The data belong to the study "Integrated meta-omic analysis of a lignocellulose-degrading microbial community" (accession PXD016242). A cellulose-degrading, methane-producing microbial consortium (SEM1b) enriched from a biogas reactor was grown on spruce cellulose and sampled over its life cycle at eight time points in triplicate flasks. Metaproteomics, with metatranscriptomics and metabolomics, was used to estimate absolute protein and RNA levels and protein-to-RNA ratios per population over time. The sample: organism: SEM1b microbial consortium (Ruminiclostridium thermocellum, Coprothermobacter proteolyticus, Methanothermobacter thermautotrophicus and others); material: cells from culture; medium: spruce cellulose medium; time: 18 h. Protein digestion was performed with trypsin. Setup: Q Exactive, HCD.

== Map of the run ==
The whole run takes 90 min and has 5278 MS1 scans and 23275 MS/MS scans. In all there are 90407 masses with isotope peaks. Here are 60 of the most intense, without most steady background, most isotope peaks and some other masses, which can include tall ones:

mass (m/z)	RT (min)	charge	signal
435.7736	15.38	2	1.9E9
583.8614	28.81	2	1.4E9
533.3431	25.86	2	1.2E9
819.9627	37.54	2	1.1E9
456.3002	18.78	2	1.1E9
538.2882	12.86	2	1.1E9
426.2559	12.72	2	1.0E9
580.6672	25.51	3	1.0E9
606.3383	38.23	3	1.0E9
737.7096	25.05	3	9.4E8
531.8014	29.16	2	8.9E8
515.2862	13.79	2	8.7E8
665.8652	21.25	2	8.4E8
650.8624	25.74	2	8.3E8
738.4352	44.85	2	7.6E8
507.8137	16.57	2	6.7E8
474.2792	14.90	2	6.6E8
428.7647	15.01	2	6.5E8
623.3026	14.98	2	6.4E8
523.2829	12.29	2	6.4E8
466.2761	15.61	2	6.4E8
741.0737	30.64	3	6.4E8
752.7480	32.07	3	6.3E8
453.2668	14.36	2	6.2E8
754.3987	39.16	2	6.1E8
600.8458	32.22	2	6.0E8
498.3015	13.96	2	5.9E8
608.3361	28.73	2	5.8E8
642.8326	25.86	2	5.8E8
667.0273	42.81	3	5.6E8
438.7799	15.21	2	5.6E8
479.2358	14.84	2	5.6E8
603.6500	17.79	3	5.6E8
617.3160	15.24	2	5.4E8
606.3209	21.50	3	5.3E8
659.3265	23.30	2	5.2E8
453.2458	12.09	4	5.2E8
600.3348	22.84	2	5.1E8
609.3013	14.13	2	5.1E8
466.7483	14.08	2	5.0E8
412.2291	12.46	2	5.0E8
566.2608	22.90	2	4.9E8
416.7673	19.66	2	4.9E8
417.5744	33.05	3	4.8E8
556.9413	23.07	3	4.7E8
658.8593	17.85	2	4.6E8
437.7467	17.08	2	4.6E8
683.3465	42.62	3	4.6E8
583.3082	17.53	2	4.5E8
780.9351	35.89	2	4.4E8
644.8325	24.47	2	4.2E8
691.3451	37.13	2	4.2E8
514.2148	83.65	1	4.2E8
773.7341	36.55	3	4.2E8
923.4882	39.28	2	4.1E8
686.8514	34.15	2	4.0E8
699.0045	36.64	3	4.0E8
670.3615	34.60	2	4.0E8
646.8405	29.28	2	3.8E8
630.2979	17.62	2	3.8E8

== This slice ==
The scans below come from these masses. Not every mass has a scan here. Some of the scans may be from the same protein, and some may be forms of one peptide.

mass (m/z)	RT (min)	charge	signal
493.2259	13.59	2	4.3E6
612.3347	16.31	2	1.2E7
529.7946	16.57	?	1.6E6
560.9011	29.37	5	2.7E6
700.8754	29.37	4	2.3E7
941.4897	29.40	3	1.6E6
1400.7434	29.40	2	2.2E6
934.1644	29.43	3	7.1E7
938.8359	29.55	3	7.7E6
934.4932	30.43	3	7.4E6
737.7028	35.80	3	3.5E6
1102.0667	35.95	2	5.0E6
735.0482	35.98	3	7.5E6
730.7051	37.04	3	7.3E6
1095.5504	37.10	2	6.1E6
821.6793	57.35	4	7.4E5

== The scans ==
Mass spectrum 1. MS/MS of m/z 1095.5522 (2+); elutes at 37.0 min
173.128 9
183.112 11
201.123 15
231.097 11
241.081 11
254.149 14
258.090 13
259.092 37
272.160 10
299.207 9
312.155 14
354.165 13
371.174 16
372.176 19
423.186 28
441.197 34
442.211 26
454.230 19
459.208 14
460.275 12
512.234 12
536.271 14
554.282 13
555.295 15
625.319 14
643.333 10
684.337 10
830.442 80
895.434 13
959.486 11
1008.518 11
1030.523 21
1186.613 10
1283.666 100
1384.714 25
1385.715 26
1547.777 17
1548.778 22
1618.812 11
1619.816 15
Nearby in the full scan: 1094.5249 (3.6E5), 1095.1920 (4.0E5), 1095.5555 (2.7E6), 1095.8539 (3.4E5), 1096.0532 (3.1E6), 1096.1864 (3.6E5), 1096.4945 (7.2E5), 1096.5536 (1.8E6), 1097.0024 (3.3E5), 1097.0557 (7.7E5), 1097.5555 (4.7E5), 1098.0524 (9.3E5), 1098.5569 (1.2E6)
Potential peptides:
- EELSLAYTPGVAEPC(+57.02)LAIQ(+0.98)K - 95%
Protein: Malic protein NAD-binding protein (Cthe_0344, A3DCA3, Acetivibrio thermocellus)
Ions assigned:
460.28: y4
830.44: y7
959.49: y8
1030.52: y9
1186.61: y11
1283.67: y12
1384.71: y13
1547.78: y14
1618.81: y15
259.09: b2
372.18: b3
459.21: b4
643.33: b6
241.08: b2-18
354.17: b3-18
441.20: b4-18
554.28: b5-18
625.32: b6-18
231.10: a2
173.13: LS-28 internal
183.11: LS-18 internal
201.12: LS internal
254.15: PGV internal
258.09: PC(+57.02) internal
272.16: SLA internal
371.17: PC(+57.02)L internal
442.21: PC(+57.02)LA internal
454.23: PGVAE internal
555.30: PC(+57.02)LAI internal
684.34: PC(+57.02)LAIQ(+0.98) internal
1385.72: y13 isotope
1548.78: y14 isotope
1619.82: y15 isotope

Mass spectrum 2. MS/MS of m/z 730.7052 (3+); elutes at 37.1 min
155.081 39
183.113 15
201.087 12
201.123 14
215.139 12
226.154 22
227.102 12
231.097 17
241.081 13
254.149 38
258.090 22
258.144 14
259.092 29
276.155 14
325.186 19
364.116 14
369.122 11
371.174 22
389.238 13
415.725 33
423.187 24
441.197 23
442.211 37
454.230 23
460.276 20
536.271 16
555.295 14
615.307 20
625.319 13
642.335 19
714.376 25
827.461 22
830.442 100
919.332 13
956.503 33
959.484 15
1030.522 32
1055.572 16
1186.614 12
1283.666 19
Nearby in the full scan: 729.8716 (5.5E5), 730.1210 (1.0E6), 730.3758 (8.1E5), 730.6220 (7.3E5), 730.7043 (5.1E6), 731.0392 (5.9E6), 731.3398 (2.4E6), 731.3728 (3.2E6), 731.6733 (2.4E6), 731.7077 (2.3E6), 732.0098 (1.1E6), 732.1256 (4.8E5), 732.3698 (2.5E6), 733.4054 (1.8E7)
Same neutral mass as scan 1, at another charge and at about the same time. Shared peaks include that scan's b2, y4, y7, y8, y9, y11 and y12.
Potential peptides:
- EELSLAYTPGVAEPC(+57.02)LAIQ(+0.98)K - 90%
Protein: Malic protein NAD-binding protein (Cthe_0344, A3DCA3, Acetivibrio thermocellus)
Ions assigned:
276.16: y2
389.24: y3
460.28: y4
830.44: y7
415.73: y7^2
959.48: y8
1030.52: y9
1186.61: y11
1283.67: y12
642.34: y12^2
259.09: b2
258.14: y2-18
241.08: b2-18
441.20: b4-18
625.32: b6-18
231.10: a2
155.08: PG internal
183.11: LS-18 internal
201.09: AE internal
201.12: LS internal
227.10: EP internal
254.15: PGV internal
258.09: PC(+57.02) internal
325.19: PGVA internal
371.17: PC(+57.02)L internal
442.21: PC(+57.02)LA internal
454.23: PGVAE internal
555.30: PC(+57.02)LAI internal

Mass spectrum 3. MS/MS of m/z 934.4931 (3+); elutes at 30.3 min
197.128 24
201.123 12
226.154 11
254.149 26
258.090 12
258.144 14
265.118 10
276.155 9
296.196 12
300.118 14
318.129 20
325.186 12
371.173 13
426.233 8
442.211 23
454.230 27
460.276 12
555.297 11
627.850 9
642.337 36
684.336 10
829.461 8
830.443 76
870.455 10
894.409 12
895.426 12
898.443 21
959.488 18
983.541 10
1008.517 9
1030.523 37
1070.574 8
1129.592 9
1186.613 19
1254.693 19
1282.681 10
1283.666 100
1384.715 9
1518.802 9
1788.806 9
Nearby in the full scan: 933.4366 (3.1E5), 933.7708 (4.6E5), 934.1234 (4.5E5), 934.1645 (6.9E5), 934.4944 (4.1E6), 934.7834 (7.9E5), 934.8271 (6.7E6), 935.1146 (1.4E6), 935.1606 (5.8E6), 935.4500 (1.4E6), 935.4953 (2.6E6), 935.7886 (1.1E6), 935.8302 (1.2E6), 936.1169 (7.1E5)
Against scan 2, the neutral mass is about 611.36 Da heavier. Recurring here: that scan's y2, y4, y7, y8, y9, y11, y12 and y12^2. Shifted by that mass: scan 2's b2 to 870.46 (b8 here).
Potential peptides:
- VPVSTKEELSLAYTPGVAEPC(+57.02)LAIQ(+0.98)K - 99%
Protein: Malic protein NAD-binding protein (Cthe_0344, A3DCA3, Acetivibrio thermocellus)
Ions assigned:
276.16: y2
460.28: y4
830.44: y7
959.49: y8
1030.52: y9
1129.59: y10
1186.61: y11
1283.67: y12
642.34: y12^2
1384.72: y13
197.13: b2
296.20: b3
870.46: b8
983.54: b9
1070.57: b10
1254.69: b12
627.85: b12^2
1518.80: b14
258.14: y2-18
201.12: LS internal
254.15: PGV internal
258.09: PC(+57.02) internal
265.12: YT internal
325.19: PGVA internal
371.17: PC(+57.02)L internal
442.21: PC(+57.02)LA internal
454.23: PGVAE internal
555.30: PC(+57.02)LAI internal
684.34: PC(+57.02)LAIQ(+0.98) internal

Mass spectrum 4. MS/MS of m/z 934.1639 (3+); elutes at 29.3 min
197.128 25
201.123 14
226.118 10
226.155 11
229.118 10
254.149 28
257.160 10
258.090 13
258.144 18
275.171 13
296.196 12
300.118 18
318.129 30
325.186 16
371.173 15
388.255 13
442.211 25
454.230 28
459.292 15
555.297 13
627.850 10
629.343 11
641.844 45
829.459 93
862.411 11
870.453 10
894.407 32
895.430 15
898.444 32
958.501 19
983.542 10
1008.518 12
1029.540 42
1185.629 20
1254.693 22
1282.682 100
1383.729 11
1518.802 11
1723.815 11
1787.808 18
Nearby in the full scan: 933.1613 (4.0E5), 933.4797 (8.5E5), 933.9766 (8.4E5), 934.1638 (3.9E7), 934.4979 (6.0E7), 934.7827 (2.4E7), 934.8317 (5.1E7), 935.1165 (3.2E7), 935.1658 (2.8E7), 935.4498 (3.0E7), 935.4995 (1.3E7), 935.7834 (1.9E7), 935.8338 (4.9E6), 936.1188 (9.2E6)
Compared with scan 3, the neutral mass is about 0.99 Da lighter. Recurring here: that scan's b2, b3, b8, b9, b12, b12^2 and b14. Shifted by that mass: that scan's y2 to 275.17, y4 to 459.29, y7 to 829.46, y8 to 958.50, y9 to 1029.54.
Potential peptides:
- VPVSTKEELSLAYTPGVAEPC(+57.02)LAIQK - 99%
Protein: Malic protein NAD-binding protein (Cthe_0344, A3DCA3, Acetivibrio thermocellus)
Ions assigned:
275.17: y2
388.26: y3
459.29: y4
829.46: y7
958.50: y8
1029.54: y9
1185.63: y11
1282.68: y12
641.84: y12^2
1383.73: y13
197.13: b2
296.20: b3
870.45: b8
983.54: b9
1254.69: b12
627.85: b12^2
1518.80: b14
257.16: y2-18
258.14: y2-17
201.12: LS internal
254.15: PGV internal
258.09: PC(+57.02) internal
325.19: PGVA internal
371.17: PC(+57.02)L internal
442.21: PC(+57.02)LA internal
454.23: PGVAE internal
555.30: PC(+57.02)LAI internal
Apparently also in the isolation window: TTDVTGVVELPQGTEMVM(+15.99)PGDHITMK (3+, m/z 934.78): b3 318.13, y5 629.34, y8 898.44, y16 1787.81

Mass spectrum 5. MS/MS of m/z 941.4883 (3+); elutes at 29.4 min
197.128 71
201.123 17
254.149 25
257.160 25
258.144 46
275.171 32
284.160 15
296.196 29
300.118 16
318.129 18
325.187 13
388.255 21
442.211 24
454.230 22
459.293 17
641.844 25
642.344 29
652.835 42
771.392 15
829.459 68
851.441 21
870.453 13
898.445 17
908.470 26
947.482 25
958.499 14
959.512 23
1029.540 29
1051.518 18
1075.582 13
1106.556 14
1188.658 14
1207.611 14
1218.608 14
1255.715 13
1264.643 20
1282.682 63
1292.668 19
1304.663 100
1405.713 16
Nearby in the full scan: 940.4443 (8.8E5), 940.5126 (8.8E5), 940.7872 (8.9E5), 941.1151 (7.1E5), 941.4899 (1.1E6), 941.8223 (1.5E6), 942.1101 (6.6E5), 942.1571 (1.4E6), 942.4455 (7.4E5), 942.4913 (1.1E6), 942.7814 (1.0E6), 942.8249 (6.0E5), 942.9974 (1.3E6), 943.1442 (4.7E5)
Potential peptides:
- VPVSTKEELSLAYTPGVAEPC(+57.02)LAIQK with a sodium ion in place of a proton (+21.982 Da); the site is not settled - 40%
Protein: Malic protein NAD-binding protein (Cthe_0344, A3DCA3, Acetivibrio thermocellus), if the peptide is right
Ions assigned:
275.17: y2
388.26: y3
459.29: y4
829.46: y7
1051.52: y9
1207.61: y11
1304.66: y12
652.84: y12^2
1405.71: y13
908.47: y25^3
197.13: b2
296.20: b3
870.45: b8
257.16: y2-18
258.14: y2-17
201.12: LS internal
254.15: PGV internal
284.16: PVS internal
325.19: PGVA internal
442.21: PC(+57.02)LA internal
642.34: PVSTKE internal

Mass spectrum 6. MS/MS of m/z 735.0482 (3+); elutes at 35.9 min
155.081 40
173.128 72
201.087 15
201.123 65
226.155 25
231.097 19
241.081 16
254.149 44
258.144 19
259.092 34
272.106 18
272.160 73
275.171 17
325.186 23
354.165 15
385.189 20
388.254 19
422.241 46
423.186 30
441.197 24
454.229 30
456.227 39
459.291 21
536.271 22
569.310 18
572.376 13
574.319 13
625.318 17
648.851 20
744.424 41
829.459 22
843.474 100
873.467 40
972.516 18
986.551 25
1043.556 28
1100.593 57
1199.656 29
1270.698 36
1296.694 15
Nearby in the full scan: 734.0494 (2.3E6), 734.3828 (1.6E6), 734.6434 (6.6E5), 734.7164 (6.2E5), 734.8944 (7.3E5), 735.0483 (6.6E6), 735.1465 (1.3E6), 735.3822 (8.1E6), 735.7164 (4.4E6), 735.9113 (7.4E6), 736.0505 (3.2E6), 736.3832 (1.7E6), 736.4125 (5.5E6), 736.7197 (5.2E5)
Relative to scan 2, this peptide measures about 13.03 Da heavier. Shared peaks include scan 2's b2. Moved by the same mass, divided by the ion's charge: that scan's y7 to 843.47, y7^2 to 422.24, y8 to 972.52, y9 to 1043.56, y12 to 1296.69.
Potential peptides:
- EELSLAYTPGVAEPC(+71.04)LAIQK - 75%
Protein: Malic protein NAD-binding protein (Cthe_0344, A3DCA3, Acetivibrio thermocellus), if the peptide is right
Ions assigned:
275.17: y2
388.25: y3
459.29: y4
572.38: y5
843.47: y7
422.24: y7^2
972.52: y8
1043.56: y9
1296.69: y12
648.85: y12^2
259.09: b2
258.14: y2-17
241.08: b2-18
354.17: b3-18
441.20: b4-18
625.32: b6-18
231.10: a2
254.15: PGV internal
272.16: SLA internal
325.19: PGVA internal
385.19: PC(+71.04)L internal
454.23: PGVAE internal
456.23: PC(+71.04)LA internal
569.31: PC(+71.04)LAI internal

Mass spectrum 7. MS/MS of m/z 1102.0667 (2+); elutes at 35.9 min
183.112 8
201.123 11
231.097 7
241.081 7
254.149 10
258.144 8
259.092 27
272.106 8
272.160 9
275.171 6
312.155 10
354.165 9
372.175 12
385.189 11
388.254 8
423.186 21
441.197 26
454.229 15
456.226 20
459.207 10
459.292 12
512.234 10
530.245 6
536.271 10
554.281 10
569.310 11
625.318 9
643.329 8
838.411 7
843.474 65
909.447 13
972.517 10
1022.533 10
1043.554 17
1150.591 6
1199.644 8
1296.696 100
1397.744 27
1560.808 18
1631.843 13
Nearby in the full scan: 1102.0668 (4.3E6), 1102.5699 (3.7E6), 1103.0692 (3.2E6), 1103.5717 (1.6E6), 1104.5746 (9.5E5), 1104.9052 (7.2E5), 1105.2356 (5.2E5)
Relative to scan 2, this peptide measures about 13.03 Da heavier. Recurring here: that scan's b2. Shifted by that mass: that scan's y7 to 843.47, y8 to 972.52, y9 to 1043.55, y11 to 1199.64, y12 to 1296.70.
Potential peptides:
- EELSLAYTPGVAEPC(+71.04)LAIQK - 70%
Protein: Malic protein NAD-binding protein (Cthe_0344, A3DCA3, Acetivibrio thermocellus), if the peptide is right
Ions assigned:
275.17: y2
388.25: y3
459.29: y4
843.47: y7
972.52: y8
1043.55: y9
1199.64: y11
1296.70: y12
1397.74: y13
1560.81: y14
1631.84: y15
259.09: b2
372.18: b3
459.21: b4
643.33: b6
258.14: y2-17
241.08: b2-18
354.17: b3-18
441.20: b4-18
554.28: b5-18
625.32: b6-18
231.10: a2
183.11: LS-18 internal
201.12: LS internal
254.15: PGV internal
272.11: PC(+71.04) internal
272.16: SLA internal
385.19: PC(+71.04)L internal
454.23: PGVAE internal
456.23: PC(+71.04)LA internal
569.31: PC(+71.04)LAI internal

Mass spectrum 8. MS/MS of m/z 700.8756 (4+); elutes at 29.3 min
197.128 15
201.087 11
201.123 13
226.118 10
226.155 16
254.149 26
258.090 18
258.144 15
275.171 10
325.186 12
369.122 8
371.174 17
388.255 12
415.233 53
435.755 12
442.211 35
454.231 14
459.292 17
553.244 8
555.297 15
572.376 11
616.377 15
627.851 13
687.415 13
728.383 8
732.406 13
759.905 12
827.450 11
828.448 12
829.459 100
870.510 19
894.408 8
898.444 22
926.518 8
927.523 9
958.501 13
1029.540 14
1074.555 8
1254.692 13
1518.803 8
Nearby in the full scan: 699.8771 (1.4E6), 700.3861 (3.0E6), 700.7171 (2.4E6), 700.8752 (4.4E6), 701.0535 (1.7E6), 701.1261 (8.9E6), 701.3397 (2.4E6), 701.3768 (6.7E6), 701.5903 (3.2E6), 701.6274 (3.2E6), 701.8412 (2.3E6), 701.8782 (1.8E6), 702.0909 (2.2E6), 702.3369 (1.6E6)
The same neutral mass as scan 4, at another charge and at about the same time. Shared peaks include that scan's b12^2, b14, y2, y3, y4, y7, y8 and y9.
Potential peptides:
- VPVSTKEELSLAYTPGVAEPC(+57.02)LAIQK - 90%
Protein: Malic protein NAD-binding protein (Cthe_0344, A3DCA3, Acetivibrio thermocellus)
Ions assigned:
275.17: y2
388.26: y3
459.29: y4
572.38: y5
732.41: y6
829.46: y7
415.23: y7^2
958.50: y8
1029.54: y9
197.13: b2
1254.69: b12
627.85: b12^2
1518.80: b14
759.91: b14^2
258.14: y2-17
201.09: AE internal
201.12: LS internal
254.15: PGV internal
258.09: PC(+57.02) internal
325.19: PGVA internal
371.17: PC(+57.02)L internal
442.21: PC(+57.02)LA internal
454.23: PGVAE internal
555.30: PC(+57.02)LAI internal

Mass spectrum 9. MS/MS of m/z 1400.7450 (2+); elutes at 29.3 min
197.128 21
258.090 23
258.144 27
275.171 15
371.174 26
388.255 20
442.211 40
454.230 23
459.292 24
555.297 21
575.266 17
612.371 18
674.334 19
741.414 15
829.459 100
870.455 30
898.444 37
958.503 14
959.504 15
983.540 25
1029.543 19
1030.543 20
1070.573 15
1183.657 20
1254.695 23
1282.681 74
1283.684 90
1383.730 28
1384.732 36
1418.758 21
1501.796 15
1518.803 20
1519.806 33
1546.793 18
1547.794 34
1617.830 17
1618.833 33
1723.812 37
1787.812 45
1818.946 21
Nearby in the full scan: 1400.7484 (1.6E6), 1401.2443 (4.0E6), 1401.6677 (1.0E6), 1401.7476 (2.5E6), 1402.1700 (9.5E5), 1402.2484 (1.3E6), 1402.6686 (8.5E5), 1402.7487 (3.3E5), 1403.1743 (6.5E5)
The same neutral mass as scan 8, in a different charge state and at about the same time. Recurring here: that scan's b12, b14, y2, y3, y4, y7, y8 and y9.
Potential peptides:
- VPVSTKEELSLAYTPGVAEPC(+57.02)LAIQK - 99%
Protein: Malic protein NAD-binding protein (Cthe_0344, A3DCA3, Acetivibrio thermocellus)
Ions assigned:
275.17: y2
388.26: y3
459.29: y4
829.46: y7
958.50: y8
1029.54: y9
1282.68: y12
1383.73: y13
1546.79: y14
1617.83: y15
1030.54: y19^2
197.13: b2
612.37: b6
741.41: b7
870.46: b8
983.54: b9
1070.57: b10
1183.66: b11
1254.70: b12
1518.80: b14
258.14: y2-17
258.09: PC(+57.02) internal
371.17: PC(+57.02)L internal
442.21: PC(+57.02)LA internal
454.23: PGVAE internal
555.30: PC(+57.02)LAI internal
959.50: y8 isotope
1283.68: y12 isotope
1384.73: y13 isotope
1519.81: b14 isotope
1618.83: y15 isotope
Apparently also in the isolation window: TTDVTGVVELPQGTEM(+15.99)VMPGDHITMK (2+, m/z 1401.67): b6 575.27, b7 674.33, y8 898.44, y16 1787.81

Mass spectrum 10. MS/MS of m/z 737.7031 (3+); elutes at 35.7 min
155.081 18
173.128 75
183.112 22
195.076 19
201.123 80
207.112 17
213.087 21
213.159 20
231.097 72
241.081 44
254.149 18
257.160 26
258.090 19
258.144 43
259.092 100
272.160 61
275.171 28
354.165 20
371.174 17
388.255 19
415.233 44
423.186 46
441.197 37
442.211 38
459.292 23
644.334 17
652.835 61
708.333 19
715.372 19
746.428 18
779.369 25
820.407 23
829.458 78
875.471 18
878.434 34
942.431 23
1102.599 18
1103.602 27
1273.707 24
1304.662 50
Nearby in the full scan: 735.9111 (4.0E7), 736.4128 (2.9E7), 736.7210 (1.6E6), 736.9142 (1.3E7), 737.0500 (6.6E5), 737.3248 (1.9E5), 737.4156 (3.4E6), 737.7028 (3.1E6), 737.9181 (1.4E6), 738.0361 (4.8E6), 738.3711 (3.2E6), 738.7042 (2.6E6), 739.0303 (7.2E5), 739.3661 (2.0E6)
Potential peptides:
- EELSLAYTPGVAEPC(+57.02)LAIQK with a sodium ion in place of a proton (+21.982 Da); the site is not settled - 40%
Protein: Malic protein NAD-binding protein (Cthe_0344, A3DCA3, Acetivibrio thermocellus), if the peptide is right
Ions assigned:
275.17: y2
388.26: y3
459.29: y4
829.46: y7
415.23: y7^2
1304.66: y12
652.84: y12^2
820.41: y15^2
259.09: b2
257.16: y2-18
258.14: y2-17
241.08: b2-18
354.17: b3-18
441.20: b4-18
231.10: a2
155.08: PG internal
173.13: LS-28 internal
183.11: LS-18 internal
201.12: LS internal
254.15: PGV internal
258.09: PC(+57.02) internal
272.16: SLA internal
371.17: PC(+57.02)L internal
442.21: PC(+57.02)LA internal

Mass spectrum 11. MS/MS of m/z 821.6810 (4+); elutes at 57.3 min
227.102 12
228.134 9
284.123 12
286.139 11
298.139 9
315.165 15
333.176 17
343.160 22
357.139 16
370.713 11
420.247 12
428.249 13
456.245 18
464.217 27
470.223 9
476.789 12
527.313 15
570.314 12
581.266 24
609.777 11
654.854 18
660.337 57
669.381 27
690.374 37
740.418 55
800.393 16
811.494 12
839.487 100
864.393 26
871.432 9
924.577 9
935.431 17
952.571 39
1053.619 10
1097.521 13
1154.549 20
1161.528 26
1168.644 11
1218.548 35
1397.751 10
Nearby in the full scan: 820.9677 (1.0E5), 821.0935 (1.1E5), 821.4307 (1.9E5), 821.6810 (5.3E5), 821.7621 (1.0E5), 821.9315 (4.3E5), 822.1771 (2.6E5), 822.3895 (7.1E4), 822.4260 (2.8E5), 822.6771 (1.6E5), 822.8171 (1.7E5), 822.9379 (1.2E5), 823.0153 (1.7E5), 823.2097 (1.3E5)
Potential peptides:
- RWNLVAVITDGTAVLGLGDIGPEAGM(+15.99)PVMEGK isolated at M+1 - 90%
Protein: Malic protein NAD-binding protein (Cthe_0344, A3DCA3, Acetivibrio thermocellus)
Ions assigned:
333.18: y3
464.22: y4
660.34: y6
864.39: y8
935.43: y9
1161.53: y11
581.27: y11^2
1218.55: y12
609.78: y12^2
570.31: b4
669.38: b5
740.42: b6
370.71: b6^2
839.49: b7
420.25: b7^2
952.57: b8
476.79: b8^2
1053.62: b9
527.31: b9^2
1168.64: b10
1397.75: b13
315.17: y3-18
800.39: y8-64
871.43: y9-64
1097.52: y11-64
1154.55: y12-64
654.85: b12-18^2
690.37: b13-18^2
811.49: a7
924.58: a8
227.10: PE internal
228.13: NL internal
284.12: GPE internal
286.14: LGD internal
298.14: PEA internal
343.16: GLGD internal

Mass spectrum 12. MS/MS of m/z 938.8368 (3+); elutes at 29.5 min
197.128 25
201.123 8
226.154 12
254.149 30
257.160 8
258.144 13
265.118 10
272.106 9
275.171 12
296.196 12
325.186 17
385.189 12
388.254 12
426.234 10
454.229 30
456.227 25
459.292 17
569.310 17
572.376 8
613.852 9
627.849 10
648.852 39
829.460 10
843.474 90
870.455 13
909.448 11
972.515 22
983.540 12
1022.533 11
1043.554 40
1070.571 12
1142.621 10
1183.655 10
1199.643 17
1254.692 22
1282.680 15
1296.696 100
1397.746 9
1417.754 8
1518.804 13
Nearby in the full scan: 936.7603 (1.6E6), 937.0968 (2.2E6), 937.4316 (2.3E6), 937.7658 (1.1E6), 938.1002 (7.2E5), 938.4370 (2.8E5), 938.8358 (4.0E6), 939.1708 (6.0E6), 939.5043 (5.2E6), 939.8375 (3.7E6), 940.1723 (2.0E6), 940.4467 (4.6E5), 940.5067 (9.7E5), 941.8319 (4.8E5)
Relative to scan 9, this peptide measures about 14.01 Da heavier. Recurring here: that scan's b9, b10, b11, b12, b14, y2, y3 and y4. Shifted by that mass: that scan's y7 to 843.47, y8 to 972.52, y9 to 1043.55, y12 to 1296.70, y13 to 1397.75.
Potential peptides:
- VPVSTKEELSLAYTPGVAEPC(+71.04)LAIQK - 75%
Protein: Malic protein NAD-binding protein (Cthe_0344, A3DCA3, Acetivibrio thermocellus), if the peptide is right
Ions assigned:
275.17: y2
388.25: y3
459.29: y4
572.38: y5
843.47: y7
972.52: y8
1043.55: y9
1142.62: y10
1199.64: y11
1296.70: y12
648.85: y12^2
1397.75: y13
197.13: b2
296.20: b3
870.46: b8
983.54: b9
1070.57: b10
1183.66: b11
1254.69: b12
627.85: b12^2
1417.75: b13
1518.80: b14
257.16: y2-18
258.14: y2-17
201.12: LS internal
254.15: PGV internal
265.12: YT internal
272.11: PC(+71.04) internal
325.19: PGVA internal
385.19: PC(+71.04)L internal
454.23: PGVAE internal
456.23: PC(+71.04)LA internal
569.31: PC(+71.04)LAI internal

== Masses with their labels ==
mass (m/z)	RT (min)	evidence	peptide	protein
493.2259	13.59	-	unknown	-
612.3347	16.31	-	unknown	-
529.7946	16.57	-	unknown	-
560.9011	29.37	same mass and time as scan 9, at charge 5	VPVSTKEELSLAYTPGVAEPC(+57.02)LAIQK	Malic protein NAD-binding protein (A3DCA3)
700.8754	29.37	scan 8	VPVSTKEELSLAYTPGVAEPC(+57.02)LAIQK	Malic protein NAD-binding protein (A3DCA3)
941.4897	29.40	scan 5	VPVSTKEELSLAYTPGVAEPC(+57.02)LAIQK + a sodium ion in place of a proton (+21.982 Da) (site open) (only a guess)	Malic protein NAD-binding protein (A3DCA3), if the peptide is right
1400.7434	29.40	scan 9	VPVSTKEELSLAYTPGVAEPC(+57.02)LAIQK	Malic protein NAD-binding protein (A3DCA3)
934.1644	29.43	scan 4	VPVSTKEELSLAYTPGVAEPC(+57.02)LAIQK	Malic protein NAD-binding protein (A3DCA3)
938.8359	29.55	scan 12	VPVSTKEELSLAYTPGVAEPC(+71.04)LAIQK (uncertain)	Malic protein NAD-binding protein (A3DCA3), if the peptide is right
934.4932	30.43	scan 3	VPVSTKEELSLAYTPGVAEPC(+57.02)LAIQ(+0.98)K	Malic protein NAD-binding protein (A3DCA3)
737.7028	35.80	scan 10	EELSLAYTPGVAEPC(+57.02)LAIQK, carrying a sodium ion in place of a proton (+21.982 Da) at an undetermined site (only a guess)	Malic protein NAD-binding protein (A3DCA3), if the peptide is right
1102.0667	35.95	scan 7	EELSLAYTPGVAEPC(+71.04)LAIQK (uncertain)	Malic protein NAD-binding protein (A3DCA3), if the peptide is right
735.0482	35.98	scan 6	EELSLAYTPGVAEPC(+71.04)LAIQK (uncertain)	Malic protein NAD-binding protein (A3DCA3), if the peptide is right
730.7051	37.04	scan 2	EELSLAYTPGVAEPC(+57.02)LAIQ(+0.98)K	Malic protein NAD-binding protein (A3DCA3)
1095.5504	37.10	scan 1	EELSLAYTPGVAEPC(+57.02)LAIQ(+0.98)K	Malic protein NAD-binding protein (A3DCA3)
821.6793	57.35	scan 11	RWNLVAVITDGTAVLGLGDIGPEAGM(+15.99)PVMEGK isolated at M+1	Malic protein NAD-binding protein (A3DCA3)

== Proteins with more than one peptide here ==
- Scans 1, 2, 3, 4, 8, 9 and 11: 3 peptides of Malic protein NAD-binding protein (Cthe_0344, A3DCA3, Acetivibrio thermocellus). These scans cover residues 24-49 and 60-91 of its 390 residues. Scans 5, 6, 7, 10 and 12 may belong here too.